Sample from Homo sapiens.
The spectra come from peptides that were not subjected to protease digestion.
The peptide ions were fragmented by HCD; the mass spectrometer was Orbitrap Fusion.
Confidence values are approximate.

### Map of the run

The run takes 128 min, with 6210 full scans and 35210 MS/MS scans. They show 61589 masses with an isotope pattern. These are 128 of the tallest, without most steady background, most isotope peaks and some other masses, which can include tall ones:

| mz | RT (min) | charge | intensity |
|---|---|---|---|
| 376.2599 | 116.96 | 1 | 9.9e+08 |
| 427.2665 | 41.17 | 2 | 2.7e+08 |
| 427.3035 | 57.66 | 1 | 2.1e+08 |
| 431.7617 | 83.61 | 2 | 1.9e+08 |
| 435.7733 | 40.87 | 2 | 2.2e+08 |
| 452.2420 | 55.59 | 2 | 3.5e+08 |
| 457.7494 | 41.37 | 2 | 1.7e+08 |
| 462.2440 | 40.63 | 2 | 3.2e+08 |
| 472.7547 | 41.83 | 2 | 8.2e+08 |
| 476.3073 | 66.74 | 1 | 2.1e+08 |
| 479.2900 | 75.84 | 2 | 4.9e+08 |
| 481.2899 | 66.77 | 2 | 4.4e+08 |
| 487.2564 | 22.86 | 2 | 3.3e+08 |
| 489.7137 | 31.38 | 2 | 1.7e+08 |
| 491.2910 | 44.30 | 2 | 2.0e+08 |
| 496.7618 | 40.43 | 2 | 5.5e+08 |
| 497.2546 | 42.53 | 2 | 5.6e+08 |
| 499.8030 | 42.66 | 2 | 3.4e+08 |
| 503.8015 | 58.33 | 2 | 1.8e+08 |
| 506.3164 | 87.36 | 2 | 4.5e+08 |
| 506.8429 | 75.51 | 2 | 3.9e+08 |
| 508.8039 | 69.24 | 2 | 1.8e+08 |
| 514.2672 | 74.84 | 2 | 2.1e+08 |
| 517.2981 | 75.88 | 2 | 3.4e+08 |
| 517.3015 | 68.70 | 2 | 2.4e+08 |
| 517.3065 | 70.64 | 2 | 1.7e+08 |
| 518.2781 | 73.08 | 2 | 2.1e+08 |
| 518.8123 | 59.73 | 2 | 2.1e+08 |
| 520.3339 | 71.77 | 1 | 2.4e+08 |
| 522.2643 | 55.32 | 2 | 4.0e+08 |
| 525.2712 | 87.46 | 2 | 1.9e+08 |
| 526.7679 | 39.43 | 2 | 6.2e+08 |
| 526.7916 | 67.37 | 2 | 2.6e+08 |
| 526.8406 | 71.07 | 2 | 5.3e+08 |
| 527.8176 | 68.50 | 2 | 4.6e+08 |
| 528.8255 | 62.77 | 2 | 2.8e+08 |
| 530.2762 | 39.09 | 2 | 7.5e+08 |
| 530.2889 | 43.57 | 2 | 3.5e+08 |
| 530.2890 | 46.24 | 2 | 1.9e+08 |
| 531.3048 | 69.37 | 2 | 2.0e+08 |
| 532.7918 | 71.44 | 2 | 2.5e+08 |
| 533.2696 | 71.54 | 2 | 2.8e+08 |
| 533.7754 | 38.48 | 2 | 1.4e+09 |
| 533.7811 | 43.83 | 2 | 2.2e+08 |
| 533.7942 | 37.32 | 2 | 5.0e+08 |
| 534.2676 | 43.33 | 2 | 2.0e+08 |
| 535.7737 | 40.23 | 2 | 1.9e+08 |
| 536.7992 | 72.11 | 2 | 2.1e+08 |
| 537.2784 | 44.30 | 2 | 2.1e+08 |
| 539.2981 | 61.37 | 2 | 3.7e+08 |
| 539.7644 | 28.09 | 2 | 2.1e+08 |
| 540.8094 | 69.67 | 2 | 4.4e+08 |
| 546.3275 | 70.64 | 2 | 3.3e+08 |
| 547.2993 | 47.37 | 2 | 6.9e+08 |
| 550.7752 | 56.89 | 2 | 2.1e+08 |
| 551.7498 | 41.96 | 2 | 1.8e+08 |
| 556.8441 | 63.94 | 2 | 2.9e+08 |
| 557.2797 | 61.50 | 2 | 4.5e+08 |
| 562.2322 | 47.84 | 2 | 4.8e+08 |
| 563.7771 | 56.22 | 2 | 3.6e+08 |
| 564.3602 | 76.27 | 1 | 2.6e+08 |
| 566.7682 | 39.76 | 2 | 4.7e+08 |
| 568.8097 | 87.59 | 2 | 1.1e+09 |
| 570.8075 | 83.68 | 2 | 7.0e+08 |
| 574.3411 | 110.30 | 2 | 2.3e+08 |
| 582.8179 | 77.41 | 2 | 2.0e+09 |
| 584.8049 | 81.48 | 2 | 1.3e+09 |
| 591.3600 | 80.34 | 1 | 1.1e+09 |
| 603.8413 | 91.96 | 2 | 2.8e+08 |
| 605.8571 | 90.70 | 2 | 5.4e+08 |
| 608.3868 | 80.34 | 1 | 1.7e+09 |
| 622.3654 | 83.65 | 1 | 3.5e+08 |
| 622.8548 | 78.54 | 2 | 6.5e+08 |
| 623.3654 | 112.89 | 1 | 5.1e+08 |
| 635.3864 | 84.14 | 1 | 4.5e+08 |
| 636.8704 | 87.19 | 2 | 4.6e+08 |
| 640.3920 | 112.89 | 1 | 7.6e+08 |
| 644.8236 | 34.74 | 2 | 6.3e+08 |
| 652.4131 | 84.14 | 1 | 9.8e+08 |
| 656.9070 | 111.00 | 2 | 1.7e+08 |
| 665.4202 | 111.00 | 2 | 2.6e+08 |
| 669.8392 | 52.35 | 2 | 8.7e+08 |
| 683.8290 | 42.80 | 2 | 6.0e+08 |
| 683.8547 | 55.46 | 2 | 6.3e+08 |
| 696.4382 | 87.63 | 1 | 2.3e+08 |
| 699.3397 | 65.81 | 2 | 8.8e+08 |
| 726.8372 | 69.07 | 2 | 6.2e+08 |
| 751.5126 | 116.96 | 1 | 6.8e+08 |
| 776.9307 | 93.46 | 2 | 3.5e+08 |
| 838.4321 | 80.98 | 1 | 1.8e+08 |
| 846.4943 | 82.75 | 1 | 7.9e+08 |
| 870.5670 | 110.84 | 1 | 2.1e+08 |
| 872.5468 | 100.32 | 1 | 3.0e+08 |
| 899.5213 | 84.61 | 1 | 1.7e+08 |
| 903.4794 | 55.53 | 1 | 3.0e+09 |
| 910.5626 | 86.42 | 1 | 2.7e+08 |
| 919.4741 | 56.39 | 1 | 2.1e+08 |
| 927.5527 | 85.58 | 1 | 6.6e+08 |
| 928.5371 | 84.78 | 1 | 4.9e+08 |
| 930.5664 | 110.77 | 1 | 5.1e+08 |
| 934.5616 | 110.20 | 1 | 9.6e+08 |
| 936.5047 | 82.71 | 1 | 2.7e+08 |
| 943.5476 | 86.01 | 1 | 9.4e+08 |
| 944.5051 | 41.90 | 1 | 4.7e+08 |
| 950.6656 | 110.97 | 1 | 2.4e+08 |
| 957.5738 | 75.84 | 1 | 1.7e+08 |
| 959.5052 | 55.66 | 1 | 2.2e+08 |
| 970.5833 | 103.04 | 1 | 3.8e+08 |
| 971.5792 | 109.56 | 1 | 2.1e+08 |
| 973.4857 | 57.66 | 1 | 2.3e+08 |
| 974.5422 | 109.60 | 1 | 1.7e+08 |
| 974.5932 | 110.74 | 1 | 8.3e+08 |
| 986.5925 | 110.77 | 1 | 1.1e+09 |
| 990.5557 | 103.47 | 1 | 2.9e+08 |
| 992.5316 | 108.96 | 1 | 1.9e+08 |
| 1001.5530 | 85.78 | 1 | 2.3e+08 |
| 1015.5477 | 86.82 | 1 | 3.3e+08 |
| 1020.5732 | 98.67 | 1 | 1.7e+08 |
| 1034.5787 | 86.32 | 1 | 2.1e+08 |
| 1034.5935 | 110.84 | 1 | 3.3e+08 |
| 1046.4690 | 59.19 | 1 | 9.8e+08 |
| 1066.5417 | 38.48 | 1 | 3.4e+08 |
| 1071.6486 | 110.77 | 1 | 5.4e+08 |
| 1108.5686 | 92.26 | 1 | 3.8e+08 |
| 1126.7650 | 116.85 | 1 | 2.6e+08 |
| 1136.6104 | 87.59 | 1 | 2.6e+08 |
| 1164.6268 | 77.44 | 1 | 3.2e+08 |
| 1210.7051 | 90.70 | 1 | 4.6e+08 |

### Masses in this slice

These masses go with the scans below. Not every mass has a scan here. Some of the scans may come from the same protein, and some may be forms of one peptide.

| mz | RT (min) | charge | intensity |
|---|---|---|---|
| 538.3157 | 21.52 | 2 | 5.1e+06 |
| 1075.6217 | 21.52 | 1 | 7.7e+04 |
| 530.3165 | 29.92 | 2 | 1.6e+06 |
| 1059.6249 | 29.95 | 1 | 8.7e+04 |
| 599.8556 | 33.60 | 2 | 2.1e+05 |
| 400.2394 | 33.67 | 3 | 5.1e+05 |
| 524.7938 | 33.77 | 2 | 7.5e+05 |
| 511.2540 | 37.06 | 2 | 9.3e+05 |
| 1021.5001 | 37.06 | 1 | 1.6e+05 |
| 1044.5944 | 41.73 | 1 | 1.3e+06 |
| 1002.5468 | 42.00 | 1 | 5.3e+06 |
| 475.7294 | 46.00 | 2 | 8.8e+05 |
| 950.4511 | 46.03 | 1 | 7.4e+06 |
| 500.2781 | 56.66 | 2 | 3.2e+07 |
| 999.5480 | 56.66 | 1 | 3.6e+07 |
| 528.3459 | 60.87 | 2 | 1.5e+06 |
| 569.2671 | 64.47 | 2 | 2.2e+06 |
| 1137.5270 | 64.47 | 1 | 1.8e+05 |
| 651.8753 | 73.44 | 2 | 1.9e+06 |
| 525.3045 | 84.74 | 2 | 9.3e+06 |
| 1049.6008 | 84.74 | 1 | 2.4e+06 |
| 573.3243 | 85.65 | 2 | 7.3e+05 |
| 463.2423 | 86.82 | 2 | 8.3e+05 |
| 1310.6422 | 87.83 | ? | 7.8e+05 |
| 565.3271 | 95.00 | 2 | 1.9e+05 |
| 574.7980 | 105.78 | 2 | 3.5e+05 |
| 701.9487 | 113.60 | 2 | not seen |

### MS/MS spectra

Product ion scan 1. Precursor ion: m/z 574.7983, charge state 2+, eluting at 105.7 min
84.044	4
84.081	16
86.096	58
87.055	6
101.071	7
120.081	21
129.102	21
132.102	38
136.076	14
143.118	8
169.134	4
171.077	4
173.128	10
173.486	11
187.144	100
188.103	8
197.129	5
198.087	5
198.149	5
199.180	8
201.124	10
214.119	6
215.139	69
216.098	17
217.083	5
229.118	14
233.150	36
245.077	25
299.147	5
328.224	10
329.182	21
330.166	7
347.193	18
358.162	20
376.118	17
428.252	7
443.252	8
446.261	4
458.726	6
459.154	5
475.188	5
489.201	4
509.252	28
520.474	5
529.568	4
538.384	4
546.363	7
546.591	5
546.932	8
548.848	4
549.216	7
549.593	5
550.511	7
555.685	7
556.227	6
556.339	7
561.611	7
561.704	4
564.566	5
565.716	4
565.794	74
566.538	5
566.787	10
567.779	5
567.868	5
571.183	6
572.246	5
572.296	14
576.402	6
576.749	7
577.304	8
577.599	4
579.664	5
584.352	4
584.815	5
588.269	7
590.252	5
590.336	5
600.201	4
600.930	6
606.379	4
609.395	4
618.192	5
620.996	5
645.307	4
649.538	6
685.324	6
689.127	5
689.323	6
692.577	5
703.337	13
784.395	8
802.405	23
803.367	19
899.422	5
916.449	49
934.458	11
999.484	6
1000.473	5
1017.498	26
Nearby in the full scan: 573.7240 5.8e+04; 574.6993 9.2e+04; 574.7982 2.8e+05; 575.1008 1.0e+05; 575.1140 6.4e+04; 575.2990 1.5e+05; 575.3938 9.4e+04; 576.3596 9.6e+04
Interpretation: TLIDEMVNTI
Estimated probability: 0.99
Source protein: 2'-5'-oligoadenylate synthase 2 (OAS2, P29728)
Fragment assignments: 84.044 = immonium E-H2O; 86.096 = immonium L/I; 87.055 = immonium N; 132.102 = y1; 187.144 = a2; 188.103 = int. NT-CO; 197.129 = b2-H2O; 198.087 = int. NT-H2O; 201.124 = int. ID-CO; 214.119 = int. VN; 215.139 = b2; 216.098 = int. NT; 217.083 = int. DE-CO; 229.118 = int. ID; 233.150 = y2; 245.077 = int. DE; 328.224 = b3; 329.182 = y3-H2O; 330.166 = y3-NH3; 347.193 = y3; 358.162 = int. IDE; 376.118 = int. DEM; 428.252 = y4-H2O; 443.252 = b4; 446.261 = y4; 475.188 = int. DEMV; 489.201 = int. IDEM; 565.794 = p-H2O²⁺; 572.296 = b5; 577.304 = y5; 685.324 = b6-H2O; 689.323 = y6-NH3; 703.337 = b6; 784.395 = b7-H2O; 802.405 = b7; 803.367 = y7-H2O; 899.422 = b8-NH3; 916.449 = b8; 934.458 = y8; 999.484 = b9-H2O; 1000.473 = b9-NH3; 1017.498 = b9

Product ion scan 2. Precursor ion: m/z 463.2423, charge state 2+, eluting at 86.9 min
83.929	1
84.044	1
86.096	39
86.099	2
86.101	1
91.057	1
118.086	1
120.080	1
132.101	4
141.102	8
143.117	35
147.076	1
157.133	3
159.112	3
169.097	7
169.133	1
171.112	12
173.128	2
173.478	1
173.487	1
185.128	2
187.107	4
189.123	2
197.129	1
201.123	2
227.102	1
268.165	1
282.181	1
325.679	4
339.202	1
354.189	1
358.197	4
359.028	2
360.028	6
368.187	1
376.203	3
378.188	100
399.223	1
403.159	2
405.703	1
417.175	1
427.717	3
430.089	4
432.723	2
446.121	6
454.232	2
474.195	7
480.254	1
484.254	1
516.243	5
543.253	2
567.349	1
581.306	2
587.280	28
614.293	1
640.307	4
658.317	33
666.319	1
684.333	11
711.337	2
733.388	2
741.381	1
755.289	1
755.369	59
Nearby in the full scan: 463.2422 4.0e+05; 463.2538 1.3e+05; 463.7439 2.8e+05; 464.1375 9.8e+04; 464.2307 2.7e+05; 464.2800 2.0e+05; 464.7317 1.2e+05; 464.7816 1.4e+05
Interpretation: not identified

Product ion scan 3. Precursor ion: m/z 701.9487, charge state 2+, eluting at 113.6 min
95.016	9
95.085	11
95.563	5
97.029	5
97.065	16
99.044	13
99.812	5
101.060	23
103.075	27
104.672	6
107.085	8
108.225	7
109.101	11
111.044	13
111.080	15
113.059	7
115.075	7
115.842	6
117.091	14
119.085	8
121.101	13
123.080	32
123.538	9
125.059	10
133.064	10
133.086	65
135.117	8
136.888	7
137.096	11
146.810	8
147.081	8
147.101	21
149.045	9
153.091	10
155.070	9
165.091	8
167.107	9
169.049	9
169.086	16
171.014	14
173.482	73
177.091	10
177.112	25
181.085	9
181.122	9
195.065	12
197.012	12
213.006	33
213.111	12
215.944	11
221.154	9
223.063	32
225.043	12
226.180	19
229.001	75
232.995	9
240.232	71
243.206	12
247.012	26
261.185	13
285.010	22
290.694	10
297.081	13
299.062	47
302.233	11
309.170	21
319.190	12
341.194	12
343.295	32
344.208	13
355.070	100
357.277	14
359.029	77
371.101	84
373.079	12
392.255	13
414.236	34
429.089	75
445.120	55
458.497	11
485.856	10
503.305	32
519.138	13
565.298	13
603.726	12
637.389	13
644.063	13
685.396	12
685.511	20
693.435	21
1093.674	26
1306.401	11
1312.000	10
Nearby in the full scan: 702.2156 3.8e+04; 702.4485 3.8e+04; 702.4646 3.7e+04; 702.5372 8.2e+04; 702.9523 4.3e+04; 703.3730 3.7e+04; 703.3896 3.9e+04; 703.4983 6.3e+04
Interpretation: unknown

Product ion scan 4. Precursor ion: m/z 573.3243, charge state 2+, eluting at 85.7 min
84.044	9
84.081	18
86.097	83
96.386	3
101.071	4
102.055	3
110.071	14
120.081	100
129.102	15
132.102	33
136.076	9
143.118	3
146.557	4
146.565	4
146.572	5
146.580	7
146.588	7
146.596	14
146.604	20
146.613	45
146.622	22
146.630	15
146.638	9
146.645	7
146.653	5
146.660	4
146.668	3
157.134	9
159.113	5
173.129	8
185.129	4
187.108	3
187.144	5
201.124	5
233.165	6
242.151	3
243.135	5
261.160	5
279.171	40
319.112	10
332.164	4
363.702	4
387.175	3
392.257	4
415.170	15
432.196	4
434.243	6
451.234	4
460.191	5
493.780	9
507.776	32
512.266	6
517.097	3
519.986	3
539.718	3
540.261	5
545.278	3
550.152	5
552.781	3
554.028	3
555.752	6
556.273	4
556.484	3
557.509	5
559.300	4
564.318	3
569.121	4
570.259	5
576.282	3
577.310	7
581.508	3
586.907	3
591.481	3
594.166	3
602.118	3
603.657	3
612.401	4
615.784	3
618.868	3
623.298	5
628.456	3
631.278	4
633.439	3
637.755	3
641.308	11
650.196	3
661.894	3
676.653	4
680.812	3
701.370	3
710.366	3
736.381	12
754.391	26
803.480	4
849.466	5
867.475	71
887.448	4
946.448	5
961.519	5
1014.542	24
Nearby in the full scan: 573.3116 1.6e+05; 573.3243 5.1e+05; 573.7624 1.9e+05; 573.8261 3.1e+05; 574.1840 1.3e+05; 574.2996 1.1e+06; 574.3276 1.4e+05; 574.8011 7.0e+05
Interpretation: ALM(+15.99)AHTILFL
Estimated probability: 0.99
Source protein: Diacylglycerol O-acyltransferase 1 (DGAT1, O75907)
Fragment assignments: 86.097 = immonium L/I; 110.071 = immonium H; 120.081 = immonium F; 132.102 = y1; 157.134 = a2; 185.129 = b2; 261.160 = y2-H2O; 279.171 = y2; 332.164 = b3; 392.257 = y3; 434.243 = b8²⁺; 507.776 = b9²⁺; 512.266 = a5; 540.261 = b5; 564.318 = p-H2O²⁺; 577.310 = b6-CH4SO; 623.298 = b6-H2O; 641.308 = b6; 736.381 = b7-H2O; 754.391 = b7; 803.480 = b8-CH4SO; 849.466 = b8-H2O; 867.475 = b8; 961.519 = y8; 1014.542 = b9

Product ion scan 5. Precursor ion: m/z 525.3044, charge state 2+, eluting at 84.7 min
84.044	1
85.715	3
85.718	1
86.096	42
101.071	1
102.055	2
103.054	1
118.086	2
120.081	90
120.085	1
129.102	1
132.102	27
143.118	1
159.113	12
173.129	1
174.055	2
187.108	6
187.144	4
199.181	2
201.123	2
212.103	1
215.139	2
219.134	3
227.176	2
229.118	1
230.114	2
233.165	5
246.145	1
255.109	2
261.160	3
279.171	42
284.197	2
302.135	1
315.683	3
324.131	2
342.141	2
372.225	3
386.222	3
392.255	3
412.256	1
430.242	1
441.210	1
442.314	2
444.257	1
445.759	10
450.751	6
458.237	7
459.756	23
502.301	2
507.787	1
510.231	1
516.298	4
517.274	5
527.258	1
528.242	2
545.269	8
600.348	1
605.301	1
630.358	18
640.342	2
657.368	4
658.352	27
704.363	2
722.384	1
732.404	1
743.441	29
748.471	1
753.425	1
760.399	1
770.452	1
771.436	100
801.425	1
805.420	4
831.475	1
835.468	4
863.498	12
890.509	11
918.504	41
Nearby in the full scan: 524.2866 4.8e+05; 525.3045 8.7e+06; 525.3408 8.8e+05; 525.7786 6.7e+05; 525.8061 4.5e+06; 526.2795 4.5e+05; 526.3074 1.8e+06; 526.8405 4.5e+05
Interpretation: SVDRSLLFL
Estimated probability: 0.99
Source protein: Queuine tRNA-ribosyltransferase accessory subunit 2 (QTRT2, Q9H974)
Fragment assignments: 86.096 = immonium L/I; 120.081 = immonium F; 132.102 = y1; 159.113 = a2; 173.129 = int. SL-CO; 187.108 = b2; 199.181 = int. LL-CO; 201.123 = int. SL; 227.176 = int. LL; 261.160 = y2-H2O; 279.171 = y2; 302.135 = b3; 386.222 = b7²⁺; 392.255 = y3; 430.242 = a4; 441.210 = b4-NH3; 450.751 = b8-H2O²⁺; 458.237 = b4; 459.756 = b8²⁺; 516.298 = p-H2O²⁺; 517.274 = a5; 527.258 = b5-H2O; 528.242 = b5-NH3; 545.269 = b5; 630.358 = a6; 640.342 = b6-H2O; 658.352 = b6; 743.441 = a7; 748.471 = y6; 753.425 = b7-H2O; 771.436 = b7; 863.498 = y7; 890.509 = a8; 918.504 = b8

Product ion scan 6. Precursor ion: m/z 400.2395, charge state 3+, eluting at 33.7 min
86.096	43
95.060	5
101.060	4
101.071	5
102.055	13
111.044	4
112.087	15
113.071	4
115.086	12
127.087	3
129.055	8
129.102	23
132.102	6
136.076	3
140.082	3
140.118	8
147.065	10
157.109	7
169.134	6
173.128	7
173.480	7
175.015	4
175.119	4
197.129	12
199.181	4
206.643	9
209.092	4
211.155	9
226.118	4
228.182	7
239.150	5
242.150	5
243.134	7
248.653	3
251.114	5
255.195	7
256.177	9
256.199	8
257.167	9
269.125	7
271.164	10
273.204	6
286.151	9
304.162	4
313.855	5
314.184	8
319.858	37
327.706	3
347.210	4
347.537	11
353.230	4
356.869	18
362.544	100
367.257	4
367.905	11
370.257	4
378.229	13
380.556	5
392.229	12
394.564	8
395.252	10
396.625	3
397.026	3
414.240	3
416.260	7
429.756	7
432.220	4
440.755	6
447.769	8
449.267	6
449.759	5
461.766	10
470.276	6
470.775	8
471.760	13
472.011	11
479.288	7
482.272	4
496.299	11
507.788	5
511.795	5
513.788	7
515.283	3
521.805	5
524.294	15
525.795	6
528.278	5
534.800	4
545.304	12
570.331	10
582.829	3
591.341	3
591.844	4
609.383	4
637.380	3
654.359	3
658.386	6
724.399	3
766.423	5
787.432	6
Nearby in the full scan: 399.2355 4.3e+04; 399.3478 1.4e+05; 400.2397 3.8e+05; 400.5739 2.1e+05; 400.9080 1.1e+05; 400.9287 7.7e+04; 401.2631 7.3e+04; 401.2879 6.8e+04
Interpretation: RVRELERQL
Estimated probability: 0.99
Source protein: E3 ubiquitin-protein ligase RNF220 (RNF220, Q5VTB9)
Fragment assignments: 86.096 = immonium L/I; 101.071 = immonium Q; 102.055 = immonium E; 112.087 = immonium R-NH3; 132.102 = y1; 206.643 = b3²⁺; 228.182 = a2; 239.150 = b2-NH3; 242.150 = y2-H2O; 243.134 = y2-NH3; 256.177 = b2; 271.164 = b4²⁺; 327.706 = b5²⁺; 392.229 = b6²⁺; 394.564 = p-NH3³⁺; 395.252 = b3-NH3; 416.260 = y3; 461.766 = b7-NH3²⁺; 470.276 = b7²⁺; 521.805 = y8²⁺; 524.294 = b4-NH3; 525.795 = b8-NH3²⁺; 528.278 = y4-NH3; 545.304 = y4; 637.380 = b5-NH3; 658.386 = y5; 766.423 = b6-NH3; 787.432 = y6

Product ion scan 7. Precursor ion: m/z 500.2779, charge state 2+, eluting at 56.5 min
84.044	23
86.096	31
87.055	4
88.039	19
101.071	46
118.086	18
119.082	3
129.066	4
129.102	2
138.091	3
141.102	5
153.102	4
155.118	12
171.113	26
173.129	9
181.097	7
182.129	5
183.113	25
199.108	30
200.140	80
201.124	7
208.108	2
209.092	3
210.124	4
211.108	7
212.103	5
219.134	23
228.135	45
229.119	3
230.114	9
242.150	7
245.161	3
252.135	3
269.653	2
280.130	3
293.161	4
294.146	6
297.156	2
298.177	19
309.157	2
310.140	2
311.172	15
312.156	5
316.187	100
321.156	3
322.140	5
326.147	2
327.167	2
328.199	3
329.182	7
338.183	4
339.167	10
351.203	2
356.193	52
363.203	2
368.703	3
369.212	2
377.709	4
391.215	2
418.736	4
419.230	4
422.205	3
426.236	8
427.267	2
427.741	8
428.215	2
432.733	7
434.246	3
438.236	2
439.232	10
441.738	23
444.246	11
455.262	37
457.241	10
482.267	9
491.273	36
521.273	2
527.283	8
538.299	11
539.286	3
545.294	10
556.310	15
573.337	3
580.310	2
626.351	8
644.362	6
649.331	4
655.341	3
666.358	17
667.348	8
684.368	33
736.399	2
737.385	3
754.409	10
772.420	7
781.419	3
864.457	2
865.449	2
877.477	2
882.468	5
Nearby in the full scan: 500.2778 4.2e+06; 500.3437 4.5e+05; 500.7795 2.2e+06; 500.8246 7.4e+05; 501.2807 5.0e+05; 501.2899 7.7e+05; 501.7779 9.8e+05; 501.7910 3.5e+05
Interpretation: NLQVTQPTV
Estimated probability: 0.99
Source protein: Small ribosomal subunit protein eS17 (RPS17, P08708)
Fragment assignments: 84.044 = immonium Q-NH3; 86.096 = immonium L/I; 87.055 = a1; 101.071 = immonium Q; 118.086 = y1; 171.113 = int. PT-CO; 181.097 = int. PT-H2O; 199.108 = int. PT; 200.140 = a2; 201.124 = y2-H2O; 210.124 = b2-H2O; 211.108 = b2-NH3; 212.103 = int. TQ-H2O; 219.134 = y2; 228.135 = b2; 230.114 = int. TQ; 242.150 = int. LQ; 298.177 = y3-H2O; 309.157 = int. TQP-H2O; 311.172 = int. QVT-H2O; 316.187 = y3; 327.167 = int. TQP; 328.199 = a3; 329.182 = int. QVT; 338.183 = b3-H2O; 339.167 = b3-NH3; 356.193 = b3; 426.236 = y4-H2O; 427.267 = a4; 428.215 = int. TQPT; 438.236 = b4-NH3; 444.246 = y4; 455.262 = b4; 457.241 = int. QVTQ; 491.273 = p-H2O²⁺; 527.283 = y5-H2O; 538.299 = b5-H2O; 539.286 = b5-NH3; 545.294 = y5; 556.310 = b5; 626.351 = y6-H2O; 644.362 = y6; 666.358 = b6-H2O; 667.348 = b6-NH3; 684.368 = b6; 754.409 = y7-H2O; 772.420 = y7; 781.419 = b7; 864.457 = b8-H2O; 865.449 = b8-NH3; 882.468 = b8

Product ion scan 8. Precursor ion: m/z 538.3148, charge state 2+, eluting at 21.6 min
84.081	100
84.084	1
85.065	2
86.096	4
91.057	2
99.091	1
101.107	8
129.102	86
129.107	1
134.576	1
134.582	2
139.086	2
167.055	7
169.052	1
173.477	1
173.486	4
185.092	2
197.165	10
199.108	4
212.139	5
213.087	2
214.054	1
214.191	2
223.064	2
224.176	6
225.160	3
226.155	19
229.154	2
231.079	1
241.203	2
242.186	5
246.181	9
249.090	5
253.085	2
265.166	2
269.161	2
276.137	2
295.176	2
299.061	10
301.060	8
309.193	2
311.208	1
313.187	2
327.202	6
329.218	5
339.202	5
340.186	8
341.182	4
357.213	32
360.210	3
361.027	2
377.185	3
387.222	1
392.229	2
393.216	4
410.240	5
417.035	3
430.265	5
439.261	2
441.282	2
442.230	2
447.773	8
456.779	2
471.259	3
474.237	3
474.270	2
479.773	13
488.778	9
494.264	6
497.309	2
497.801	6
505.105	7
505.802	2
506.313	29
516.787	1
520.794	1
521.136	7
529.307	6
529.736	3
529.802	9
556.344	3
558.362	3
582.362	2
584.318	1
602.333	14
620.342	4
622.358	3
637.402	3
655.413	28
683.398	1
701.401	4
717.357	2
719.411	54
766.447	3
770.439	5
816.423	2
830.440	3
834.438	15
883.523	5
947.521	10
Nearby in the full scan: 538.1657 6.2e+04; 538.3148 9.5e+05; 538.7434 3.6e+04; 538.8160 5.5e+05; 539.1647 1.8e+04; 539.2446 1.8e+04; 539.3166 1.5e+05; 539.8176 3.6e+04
Interpretation: KLDPKTM(+15.99)KV
Estimated probability: 0.99
Source protein: Cell division cycle and apoptosis regulator protein 1 (CCAR1, Q8IX12)
Fragment assignments: 84.081 = immonium K-NH3; 86.096 = immonium L/I; 101.107 = a1; 214.191 = a2; 224.176 = b2-H2O; 225.160 = b2-NH3; 229.154 = y2-NH3; 242.186 = b2; 246.181 = y2; 309.193 = int. PKT-H2O; 327.202 = int. PKT; 329.218 = a3; 339.202 = b3-H2O; 340.186 = b3-NH3; 341.182 = int. DPK; 357.213 = b3; 360.210 = y6²⁺; 377.185 = int. KTM(+15.99); 393.216 = y3; 430.265 = y4-CH4SO; 442.230 = int. DPKT; 471.259 = b8-NH3²⁺; 474.237 = int. PKTM(+15.99); 479.773 = b8²⁺; 494.264 = y4; 506.313 = p-CH4SO²⁺; 529.307 = p-H2O²⁺; 529.802 = p-NH3²⁺; 558.362 = y5-CH4SO; 582.362 = b5; 602.333 = int. PKTM(+15.99)K; 622.358 = y5; 655.413 = y6-CH4SO; 701.401 = y6-H2O; 719.411 = y6; 766.447 = b7-CH4SO; 770.439 = y7-CH4SO; 816.423 = y7-H2O; 830.440 = b7; 834.438 = y7; 883.523 = y8-CH4SO; 947.521 = y8

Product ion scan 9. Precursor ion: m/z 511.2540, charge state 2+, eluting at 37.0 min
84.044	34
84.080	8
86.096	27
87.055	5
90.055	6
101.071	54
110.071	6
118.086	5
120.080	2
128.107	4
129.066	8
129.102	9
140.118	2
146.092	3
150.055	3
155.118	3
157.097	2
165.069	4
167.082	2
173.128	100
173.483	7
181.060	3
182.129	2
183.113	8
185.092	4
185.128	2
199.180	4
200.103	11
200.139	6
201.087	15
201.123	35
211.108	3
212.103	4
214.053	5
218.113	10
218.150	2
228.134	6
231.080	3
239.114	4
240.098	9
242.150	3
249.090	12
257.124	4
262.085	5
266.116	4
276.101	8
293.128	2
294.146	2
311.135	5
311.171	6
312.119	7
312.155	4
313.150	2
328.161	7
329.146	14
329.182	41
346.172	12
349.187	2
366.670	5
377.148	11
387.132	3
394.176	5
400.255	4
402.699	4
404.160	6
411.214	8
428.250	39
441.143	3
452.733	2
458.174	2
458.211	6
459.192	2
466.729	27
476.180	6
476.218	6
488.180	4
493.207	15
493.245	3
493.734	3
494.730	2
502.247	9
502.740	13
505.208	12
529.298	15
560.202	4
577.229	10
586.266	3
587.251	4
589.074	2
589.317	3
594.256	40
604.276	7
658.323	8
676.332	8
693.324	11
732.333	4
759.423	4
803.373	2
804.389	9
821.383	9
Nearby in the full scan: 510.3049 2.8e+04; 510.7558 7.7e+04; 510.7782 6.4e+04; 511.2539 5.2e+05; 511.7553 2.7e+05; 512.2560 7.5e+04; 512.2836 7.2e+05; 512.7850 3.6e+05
Interpretation: SLQVTM(+15.99)QQA
Estimated probability: 0.99
Source protein: PC4 and SFRS1-interacting protein (PSIP1, O75475)
Fragment assignments: 84.044 = immonium Q-NH3; 86.096 = immonium L/I; 90.055 = y1; 101.071 = immonium Q; 173.128 = a2; 183.113 = b2-H2O; 200.103 = y2-H2O; 200.139 = int. QV-CO; 201.087 = y2-NH3; 201.123 = b2; 218.113 = y2; 228.134 = int. QV; 231.080 = int. TM(+15.99)-H2O; 242.150 = int. LQ; 249.090 = int. TM(+15.99); 257.124 = int. QQ; 276.101 = int. M(+15.99)Q; 311.171 = b3-H2O; 312.155 = b3-NH3; 328.161 = y3-H2O; 329.146 = y3-NH3; 329.182 = b3; 346.172 = y3; 377.148 = int. TM(+15.99)Q; 400.255 = a4; 404.160 = int. M(+15.99)QQ; 428.250 = b4; 476.180 = y4-NH3; 476.218 = int. QVTM(+15.99); 493.207 = y4; 502.247 = p-H2O²⁺; 502.740 = p-NH3²⁺; 505.208 = int. TM(+15.99)QQ; 529.298 = b5; 577.229 = y5-NH3; 594.256 = y5; 658.323 = b6-H2O; 676.332 = b6; 693.324 = y6; 803.373 = y7-H2O; 804.389 = b7; 821.383 = y7

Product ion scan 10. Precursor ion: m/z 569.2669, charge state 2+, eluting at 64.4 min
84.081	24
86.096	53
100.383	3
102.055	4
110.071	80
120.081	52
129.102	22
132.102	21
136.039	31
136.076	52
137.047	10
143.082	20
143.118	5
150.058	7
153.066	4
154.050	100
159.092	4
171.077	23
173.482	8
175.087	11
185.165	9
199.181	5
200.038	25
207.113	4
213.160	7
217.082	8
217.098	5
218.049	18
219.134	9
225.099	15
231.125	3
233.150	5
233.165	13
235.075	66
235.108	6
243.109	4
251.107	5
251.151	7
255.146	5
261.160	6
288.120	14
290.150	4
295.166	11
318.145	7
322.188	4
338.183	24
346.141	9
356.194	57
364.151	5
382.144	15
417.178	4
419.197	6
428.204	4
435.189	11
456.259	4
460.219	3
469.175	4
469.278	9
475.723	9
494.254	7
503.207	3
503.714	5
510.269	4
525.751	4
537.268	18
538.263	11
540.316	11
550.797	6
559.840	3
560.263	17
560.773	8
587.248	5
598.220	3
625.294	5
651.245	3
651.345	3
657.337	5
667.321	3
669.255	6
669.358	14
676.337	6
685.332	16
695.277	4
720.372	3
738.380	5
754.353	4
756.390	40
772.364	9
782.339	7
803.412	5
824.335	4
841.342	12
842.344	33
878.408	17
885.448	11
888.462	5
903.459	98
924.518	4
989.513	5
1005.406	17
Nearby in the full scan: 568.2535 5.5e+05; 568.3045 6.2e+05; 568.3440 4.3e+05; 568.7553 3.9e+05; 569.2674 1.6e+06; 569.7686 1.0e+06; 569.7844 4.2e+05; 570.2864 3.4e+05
Interpretation: SM(+15.99)FSEAIHSL
Estimated probability: 0.99
Source protein: Proton-coupled zinc antiporter SLC30A9, mitochondrial (SLC30A9, Q6PML9)
Fragment assignments: 86.096 = immonium L/I; 102.055 = immonium E; 110.071 = immonium H; 120.081 = immonium F; 132.102 = y1; 171.077 = b2-CH4SO; 207.113 = int. FS-CO; 217.082 = int. SE; 217.098 = int. FS-H2O; 219.134 = y2; 225.099 = int. HS; 235.075 = b2; 235.108 = int. FS; 251.151 = int. IH; 288.120 = int. SEA; 318.145 = b3-CH4SO; 322.188 = int. AIH; 338.183 = y3-H2O; 346.141 = int. FSE-H2O; 356.194 = y3; 364.151 = int. FSE; 382.144 = b3; 435.189 = int. FSEA; 469.175 = b4; 469.278 = y4; 525.751 = y9²⁺; 537.268 = p-CH4SO²⁺; 540.316 = y5; 560.263 = p-H2O²⁺; 598.220 = b5; 651.245 = b6-H2O; 651.345 = y6-H2O; 669.255 = b6; 669.358 = y6; 738.380 = y7-H2O; 756.390 = y7; 782.339 = b7; 885.448 = y8-H2O; 903.459 = y8

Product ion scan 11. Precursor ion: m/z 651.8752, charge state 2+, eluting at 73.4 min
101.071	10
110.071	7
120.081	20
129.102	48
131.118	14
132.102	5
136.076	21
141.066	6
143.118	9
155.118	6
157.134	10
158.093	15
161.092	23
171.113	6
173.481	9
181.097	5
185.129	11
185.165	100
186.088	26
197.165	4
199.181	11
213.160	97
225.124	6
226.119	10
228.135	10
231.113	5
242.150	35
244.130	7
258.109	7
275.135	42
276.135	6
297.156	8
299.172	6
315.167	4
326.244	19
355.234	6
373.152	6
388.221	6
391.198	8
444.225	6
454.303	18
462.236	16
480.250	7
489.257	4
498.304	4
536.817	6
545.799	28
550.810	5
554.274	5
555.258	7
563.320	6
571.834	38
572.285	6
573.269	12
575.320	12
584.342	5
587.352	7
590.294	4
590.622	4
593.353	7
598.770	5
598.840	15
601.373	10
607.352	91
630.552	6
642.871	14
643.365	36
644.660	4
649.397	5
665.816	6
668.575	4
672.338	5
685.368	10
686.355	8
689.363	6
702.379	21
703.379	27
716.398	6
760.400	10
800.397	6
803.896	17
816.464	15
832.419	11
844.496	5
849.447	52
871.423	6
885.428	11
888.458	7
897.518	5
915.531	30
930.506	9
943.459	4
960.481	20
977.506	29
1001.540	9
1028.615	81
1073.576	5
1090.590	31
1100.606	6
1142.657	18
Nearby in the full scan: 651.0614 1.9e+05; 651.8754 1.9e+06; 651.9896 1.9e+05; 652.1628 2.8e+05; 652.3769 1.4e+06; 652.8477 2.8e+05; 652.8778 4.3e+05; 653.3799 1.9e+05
Interpretation: VLLQFDKAINAA
Estimated probability: 0.99
Source protein: Transcription initiation factor IIA subunit 2 (GTF2A2, P52657)
Fragment assignments: 101.071 = immonium Q; 120.081 = immonium F; 157.134 = int. AI-CO; 158.093 = int. NA-CO; 161.092 = y2; 185.129 = int. AI; 185.165 = a2; 186.088 = int. NA; 213.160 = b2; 228.135 = int. IN; 242.150 = int. LQ; 244.130 = int. DK; 258.109 = y3-NH3; 275.135 = y3; 276.135 = int. QF; 299.172 = int. AIN; 315.167 = int. DKA; 326.244 = b3; 355.234 = int. LLQ; 388.221 = y4; 391.198 = int. FDK; 454.303 = b4; 462.236 = int. FDKA; 480.250 = y9-H2O²⁺; 489.257 = y9²⁺; 545.799 = y10²⁺; 563.320 = b10-NH3²⁺; 571.834 = b10²⁺; 584.342 = b5-NH3; 587.352 = y6; 598.840 = b11-NH3²⁺; 601.373 = b5; 607.352 = b11²⁺; 642.871 = p-H2O²⁺; 643.365 = p-NH3²⁺; 702.379 = y7; 716.398 = b6; 832.419 = y8-NH3; 844.496 = b7; 849.447 = y8; 897.518 = b8-H2O; 915.531 = b8; 960.481 = y9-NH3; 977.506 = y9; 1028.615 = b9; 1090.590 = y10; 1142.657 = b10

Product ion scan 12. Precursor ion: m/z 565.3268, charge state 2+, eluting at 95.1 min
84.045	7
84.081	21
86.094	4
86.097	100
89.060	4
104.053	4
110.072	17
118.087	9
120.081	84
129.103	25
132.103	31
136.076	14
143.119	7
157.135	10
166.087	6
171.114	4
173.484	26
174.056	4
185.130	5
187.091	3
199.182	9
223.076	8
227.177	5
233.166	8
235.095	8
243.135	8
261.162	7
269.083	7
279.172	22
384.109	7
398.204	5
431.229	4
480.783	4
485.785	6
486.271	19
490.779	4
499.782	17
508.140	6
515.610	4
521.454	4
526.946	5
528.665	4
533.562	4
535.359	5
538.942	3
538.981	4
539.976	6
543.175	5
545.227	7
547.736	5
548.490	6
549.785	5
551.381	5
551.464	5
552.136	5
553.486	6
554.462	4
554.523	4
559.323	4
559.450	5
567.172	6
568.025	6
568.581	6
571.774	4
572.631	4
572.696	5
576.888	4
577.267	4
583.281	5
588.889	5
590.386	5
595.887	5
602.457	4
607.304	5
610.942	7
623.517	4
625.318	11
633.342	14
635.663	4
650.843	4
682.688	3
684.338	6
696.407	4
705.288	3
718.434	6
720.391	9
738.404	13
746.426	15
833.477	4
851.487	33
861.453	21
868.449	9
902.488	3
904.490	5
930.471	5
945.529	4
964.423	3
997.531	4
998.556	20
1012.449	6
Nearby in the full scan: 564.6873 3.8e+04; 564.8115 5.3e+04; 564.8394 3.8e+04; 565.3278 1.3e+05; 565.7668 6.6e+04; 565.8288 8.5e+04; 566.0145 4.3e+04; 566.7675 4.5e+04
Against scan 4, the neutral mass is about 15.99 Da lighter. The peaks in common include that scan's b2, y1 and y2. Moved by the same mass, divided by the ion's charge: scan 4's b6 to 625.318, b7 to 738.404, b8 to 851.487, b9 to 998.556, b9²⁺ to 499.782.
Interpretation: ALMAHTILFL
Estimated probability: 0.99
Source protein: Diacylglycerol O-acyltransferase 1 (DGAT1, O75907)
Fragment assignments: 86.097 = immonium L/I; 104.053 = immonium M; 110.072 = immonium H; 120.081 = immonium F; 132.103 = y1; 157.135 = a2; 185.130 = b2; 199.182 = int. IL-CO; 227.177 = int. IL; 261.162 = y2-H2O; 279.172 = y2; 490.779 = b9-H2O²⁺; 499.782 = b9²⁺; 607.304 = b6-H2O; 625.318 = b6; 720.391 = b7-H2O; 738.404 = b7; 833.477 = b8-H2O; 851.487 = b8; 945.529 = y8; 998.556 = b9

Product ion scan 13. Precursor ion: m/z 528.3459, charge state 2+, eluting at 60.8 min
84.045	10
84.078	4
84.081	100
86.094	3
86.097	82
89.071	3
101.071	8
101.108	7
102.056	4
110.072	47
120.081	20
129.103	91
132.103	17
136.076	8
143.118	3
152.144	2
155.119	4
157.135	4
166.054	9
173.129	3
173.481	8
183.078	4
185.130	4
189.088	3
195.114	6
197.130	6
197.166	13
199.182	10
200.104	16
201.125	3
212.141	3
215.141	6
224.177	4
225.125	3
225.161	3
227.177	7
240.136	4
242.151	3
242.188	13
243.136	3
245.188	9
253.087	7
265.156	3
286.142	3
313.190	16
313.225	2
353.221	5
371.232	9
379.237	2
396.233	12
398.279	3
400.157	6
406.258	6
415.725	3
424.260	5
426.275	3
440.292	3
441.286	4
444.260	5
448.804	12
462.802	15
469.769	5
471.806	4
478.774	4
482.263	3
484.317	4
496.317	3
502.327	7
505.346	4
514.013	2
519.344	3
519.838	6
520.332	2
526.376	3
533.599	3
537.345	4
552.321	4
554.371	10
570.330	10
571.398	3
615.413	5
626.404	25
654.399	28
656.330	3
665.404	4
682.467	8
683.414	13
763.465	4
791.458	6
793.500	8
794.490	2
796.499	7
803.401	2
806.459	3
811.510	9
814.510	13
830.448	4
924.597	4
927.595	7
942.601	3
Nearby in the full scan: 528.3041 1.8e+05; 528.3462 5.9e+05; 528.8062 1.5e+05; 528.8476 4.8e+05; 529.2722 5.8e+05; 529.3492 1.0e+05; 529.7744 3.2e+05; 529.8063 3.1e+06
Interpretation: KLAQLKELI
Estimated probability: 0.99
Source protein: Queuine tRNA-ribosyltransferase accessory subunit 2 (QTRT2, Q9H974)
Fragment assignments: 84.045 = immonium E-H2O; 84.081 = immonium K-NH3; 86.097 = immonium L/I; 101.071 = immonium Q; 101.108 = a1; 102.056 = immonium E; 132.103 = y1; 212.141 = b4-H2O²⁺; 224.177 = b2-H2O; 225.161 = b2-NH3; 227.177 = y2-H2O; 242.188 = b2; 245.188 = y2; 313.190 = int. LAQ; 313.225 = b3; 353.221 = int. LKE-H2O; 371.232 = int. LKE; 406.258 = b7²⁺; 424.260 = b4-NH3; 426.275 = int. LAQL; 441.286 = b4; 462.802 = b8²⁺; 484.317 = y4-H2O; 502.327 = y4; 519.344 = p-H2O²⁺; 519.838 = p-NH3²⁺; 526.376 = a5; 537.345 = b5-NH3; 554.371 = b5; 615.413 = y5; 682.467 = b6; 793.500 = b7-H2O; 794.490 = b7-NH3; 796.499 = y7-H2O; 811.510 = b7; 814.510 = y7; 924.597 = b8; 927.595 = y8

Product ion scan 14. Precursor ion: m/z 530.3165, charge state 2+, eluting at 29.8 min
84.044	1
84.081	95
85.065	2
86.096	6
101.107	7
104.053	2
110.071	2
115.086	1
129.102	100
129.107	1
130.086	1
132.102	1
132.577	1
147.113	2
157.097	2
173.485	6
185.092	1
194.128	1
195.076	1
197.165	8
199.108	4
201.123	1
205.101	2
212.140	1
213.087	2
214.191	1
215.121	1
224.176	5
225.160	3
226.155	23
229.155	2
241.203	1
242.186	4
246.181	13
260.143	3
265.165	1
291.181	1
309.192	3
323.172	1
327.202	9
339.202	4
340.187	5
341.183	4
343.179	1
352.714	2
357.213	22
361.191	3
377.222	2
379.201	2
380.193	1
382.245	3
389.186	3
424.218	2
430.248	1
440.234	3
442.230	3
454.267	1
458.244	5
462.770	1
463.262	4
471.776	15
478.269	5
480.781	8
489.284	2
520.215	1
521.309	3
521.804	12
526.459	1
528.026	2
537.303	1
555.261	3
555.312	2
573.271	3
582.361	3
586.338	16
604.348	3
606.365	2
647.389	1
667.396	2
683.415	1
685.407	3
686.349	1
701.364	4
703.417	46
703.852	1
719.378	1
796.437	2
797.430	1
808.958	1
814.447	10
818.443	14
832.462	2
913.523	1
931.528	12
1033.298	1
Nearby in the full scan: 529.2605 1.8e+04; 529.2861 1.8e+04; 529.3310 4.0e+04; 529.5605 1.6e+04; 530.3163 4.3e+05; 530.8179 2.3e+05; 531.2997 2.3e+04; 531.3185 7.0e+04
Against scan 8, this peptide measures about 16.00 Da lighter. The peaks in common include scan 8's b2, b3, b5 and y2. Shifted by that mass, divided by the ion's charge: that scan's b7 to 814.447, b8²⁺ to 471.776, y3 to 377.222, y4 to 478.269, y5 to 606.365.
Interpretation: KLDPKTMKV
Estimated probability: 0.99
Source protein: Cell division cycle and apoptosis regulator protein 1 (CCAR1, Q8IX12)
Fragment assignments: 84.081 = immonium K-NH3; 86.096 = immonium L/I; 101.107 = a1; 104.053 = immonium M; 214.191 = a2; 224.176 = b2-H2O; 225.160 = b2-NH3; 229.155 = y2-NH3; 242.186 = b2; 246.181 = y2; 309.192 = int. PKT-H2O; 327.202 = int. PKT; 339.202 = b3-H2O; 340.187 = b3-NH3; 341.183 = int. DPK; 343.179 = int. KTM-H2O; 357.213 = b3; 361.191 = int. KTM; 377.222 = y3; 442.230 = int. DPKT; 454.267 = b4; 458.244 = int. PKTM; 462.770 = b8-H2O²⁺; 463.262 = b8-NH3²⁺; 471.776 = b8²⁺; 478.269 = y4; 489.284 = int. KTMK; 521.309 = p-H2O²⁺; 521.804 = p-NH3²⁺; 582.361 = b5; 586.338 = int. PKTMK; 606.365 = y5; 683.415 = b6; 685.407 = y6-H2O; 703.417 = y6; 796.437 = b7-H2O; 797.430 = b7-NH3; 814.447 = b7; 818.443 = y7; 913.523 = y8-H2O; 931.528 = y8

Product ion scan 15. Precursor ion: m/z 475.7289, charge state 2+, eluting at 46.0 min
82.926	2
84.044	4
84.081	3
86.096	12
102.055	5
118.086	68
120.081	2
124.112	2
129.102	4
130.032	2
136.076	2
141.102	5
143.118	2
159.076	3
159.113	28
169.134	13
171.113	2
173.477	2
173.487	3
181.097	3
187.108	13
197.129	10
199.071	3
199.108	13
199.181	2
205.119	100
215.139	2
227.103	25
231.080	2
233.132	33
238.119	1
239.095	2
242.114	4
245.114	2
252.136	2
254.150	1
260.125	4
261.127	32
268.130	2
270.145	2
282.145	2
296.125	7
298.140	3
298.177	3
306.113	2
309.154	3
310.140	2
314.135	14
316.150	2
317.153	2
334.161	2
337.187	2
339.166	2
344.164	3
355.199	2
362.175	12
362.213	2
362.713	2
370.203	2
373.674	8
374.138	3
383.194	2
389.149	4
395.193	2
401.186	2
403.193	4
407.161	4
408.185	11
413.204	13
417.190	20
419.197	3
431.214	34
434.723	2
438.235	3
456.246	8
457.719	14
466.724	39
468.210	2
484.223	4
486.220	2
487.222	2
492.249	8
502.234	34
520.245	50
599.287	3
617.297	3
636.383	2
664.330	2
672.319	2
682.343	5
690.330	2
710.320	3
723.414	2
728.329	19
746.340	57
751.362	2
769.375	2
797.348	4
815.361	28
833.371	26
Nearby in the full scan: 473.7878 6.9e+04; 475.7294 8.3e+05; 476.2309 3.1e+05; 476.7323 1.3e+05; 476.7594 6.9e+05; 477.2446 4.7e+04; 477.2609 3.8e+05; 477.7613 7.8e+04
Interpretation: M(+15.99)LTGTPESV
Estimated probability: 0.99
Source protein: Far upstream element-binding protein 1 (FUBP1, Q96AE4)
Fragment assignments: 84.044 = immonium E-H2O; 86.096 = immonium L/I; 102.055 = immonium E; 118.086 = y1; 159.076 = int. TG; 171.113 = int. TP-CO; 181.097 = int. TP-H2O; 187.108 = y2-H2O; 197.129 = b2-CH4SO; 199.108 = int. TP; 205.119 = y2; 215.139 = int. LT; 227.103 = int. PE; 233.132 = a2; 242.114 = int. TGT-H2O; 260.125 = int. TGT; 261.127 = b2; 296.125 = int. PES-H2O; 298.177 = b3-CH4SO; 314.135 = int. PES; 316.150 = y3-H2O; 334.161 = y3; 344.164 = b3-H2O; 355.199 = b4-CH4SO; 362.175 = b3; 401.186 = b4-H2O; 413.204 = y4-H2O; 419.197 = b4; 431.214 = y4; 456.246 = b5-CH4SO; 466.724 = p-H2O²⁺; 492.249 = a5; 502.234 = b5-H2O; 520.245 = b5; 599.287 = b6-H2O; 617.297 = b6; 672.319 = y7-H2O; 682.343 = b7-CH4SO; 690.330 = y7; 728.329 = b7-H2O; 746.340 = b7; 769.375 = b8-CH4SO; 815.361 = b8-H2O; 833.371 = b8

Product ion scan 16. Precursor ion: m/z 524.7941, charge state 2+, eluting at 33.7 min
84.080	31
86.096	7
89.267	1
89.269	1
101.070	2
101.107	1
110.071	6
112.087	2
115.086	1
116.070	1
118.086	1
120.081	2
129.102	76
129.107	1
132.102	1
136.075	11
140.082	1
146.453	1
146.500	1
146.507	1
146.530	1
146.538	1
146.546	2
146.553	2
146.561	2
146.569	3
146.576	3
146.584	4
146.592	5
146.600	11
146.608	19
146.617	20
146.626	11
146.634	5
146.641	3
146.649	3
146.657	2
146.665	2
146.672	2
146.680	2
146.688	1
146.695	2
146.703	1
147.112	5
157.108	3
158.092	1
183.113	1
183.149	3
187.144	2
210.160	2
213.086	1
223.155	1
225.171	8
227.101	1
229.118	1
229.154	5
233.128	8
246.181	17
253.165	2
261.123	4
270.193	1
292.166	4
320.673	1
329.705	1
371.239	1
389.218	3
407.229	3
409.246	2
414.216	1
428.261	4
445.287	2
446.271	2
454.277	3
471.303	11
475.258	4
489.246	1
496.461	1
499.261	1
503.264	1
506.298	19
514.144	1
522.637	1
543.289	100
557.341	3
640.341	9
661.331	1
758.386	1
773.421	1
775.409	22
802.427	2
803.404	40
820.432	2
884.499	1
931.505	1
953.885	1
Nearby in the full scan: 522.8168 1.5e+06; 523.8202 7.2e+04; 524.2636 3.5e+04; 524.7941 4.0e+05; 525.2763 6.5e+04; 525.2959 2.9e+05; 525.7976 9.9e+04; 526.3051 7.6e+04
Interpretation: RITGDPYKV
Estimated probability: 0.99
Source protein: Far upstream element-binding protein 1 (FUBP1, Q96AE4)
Fragment assignments: 84.080 = immonium K-NH3; 86.096 = immonium L/I; 101.107 = immonium K; 112.087 = immonium R-NH3; 118.086 = y1; 136.075 = immonium Y; 229.154 = y2-NH3; 246.181 = y2; 253.165 = b2-NH3; 270.193 = b2; 320.673 = b6²⁺; 371.239 = b3; 389.218 = int. PYK; 409.246 = y3; 428.261 = b4; 506.298 = y4; 543.289 = b5; 640.341 = b6; 775.409 = a7; 803.404 = b7; 931.505 = b8

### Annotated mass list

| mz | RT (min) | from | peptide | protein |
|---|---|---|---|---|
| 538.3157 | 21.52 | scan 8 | KLDPKTM(+15.99)KV | CCAR1 |
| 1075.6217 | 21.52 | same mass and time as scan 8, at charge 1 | KLDPKTM(+15.99)KV | CCAR1 |
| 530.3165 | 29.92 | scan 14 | KLDPKTMKV | CCAR1 |
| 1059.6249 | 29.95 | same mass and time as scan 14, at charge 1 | KLDPKTMKV | CCAR1 |
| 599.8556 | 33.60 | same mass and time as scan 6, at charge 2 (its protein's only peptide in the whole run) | RVRELERQL | RNF220 (rests on one peptide) |
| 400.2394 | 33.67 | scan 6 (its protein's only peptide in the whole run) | RVRELERQL | RNF220 (rests on one peptide) |
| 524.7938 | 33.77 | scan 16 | RITGDPYKV | FUBP1 |
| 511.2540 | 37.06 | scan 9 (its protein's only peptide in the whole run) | SLQVTM(+15.99)QQA | PSIP1 (rests on one peptide) |
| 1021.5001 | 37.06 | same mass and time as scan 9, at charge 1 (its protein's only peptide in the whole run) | SLQVTM(+15.99)QQA | PSIP1 (rests on one peptide) |
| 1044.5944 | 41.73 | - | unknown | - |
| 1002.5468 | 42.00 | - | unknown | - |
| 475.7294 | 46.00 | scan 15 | M(+15.99)LTGTPESV | FUBP1 |
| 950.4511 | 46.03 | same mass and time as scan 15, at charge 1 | M(+15.99)LTGTPESV | FUBP1 |
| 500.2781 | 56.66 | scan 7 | NLQVTQPTV | RPS17 |
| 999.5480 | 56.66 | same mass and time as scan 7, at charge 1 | NLQVTQPTV | RPS17 |
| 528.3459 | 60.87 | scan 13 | KLAQLKELI | QTRT2 |
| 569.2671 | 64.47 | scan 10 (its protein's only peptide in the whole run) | SM(+15.99)FSEAIHSL | SLC30A9 (rests on one peptide) |
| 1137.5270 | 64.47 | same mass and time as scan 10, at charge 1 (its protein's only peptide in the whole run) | SM(+15.99)FSEAIHSL | SLC30A9 (rests on one peptide) |
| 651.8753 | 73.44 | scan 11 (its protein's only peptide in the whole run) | VLLQFDKAINAA | GTF2A2 (rests on one peptide) |
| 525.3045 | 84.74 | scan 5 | SVDRSLLFL | QTRT2 |
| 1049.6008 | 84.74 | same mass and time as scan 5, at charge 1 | SVDRSLLFL | QTRT2 |
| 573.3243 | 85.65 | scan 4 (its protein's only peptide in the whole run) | ALM(+15.99)AHTILFL | DGAT1 (rests on one peptide) |
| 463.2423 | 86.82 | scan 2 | unknown | - |
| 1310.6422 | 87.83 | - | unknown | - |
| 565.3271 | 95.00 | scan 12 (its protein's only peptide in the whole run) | ALMAHTILFL | DGAT1 (rests on one peptide) |
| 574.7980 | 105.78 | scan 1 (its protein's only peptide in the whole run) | TLIDEMVNTI | OAS2 (rests on one peptide) |
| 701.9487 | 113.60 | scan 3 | unknown | - |

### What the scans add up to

- Scans 5 and 13: 2 peptides of Queuine tRNA-ribosyltransferase accessory subunit 2 (QTRT2, Q9H974). These scans cover residues 163-171 and 402-410 of its 415 residues.
- Scans 15 and 16: 2 peptides of Far upstream element-binding protein 1 (FUBP1, Q96AE4). These scans cover residues 149-157 and 236-244 of its 644 residues.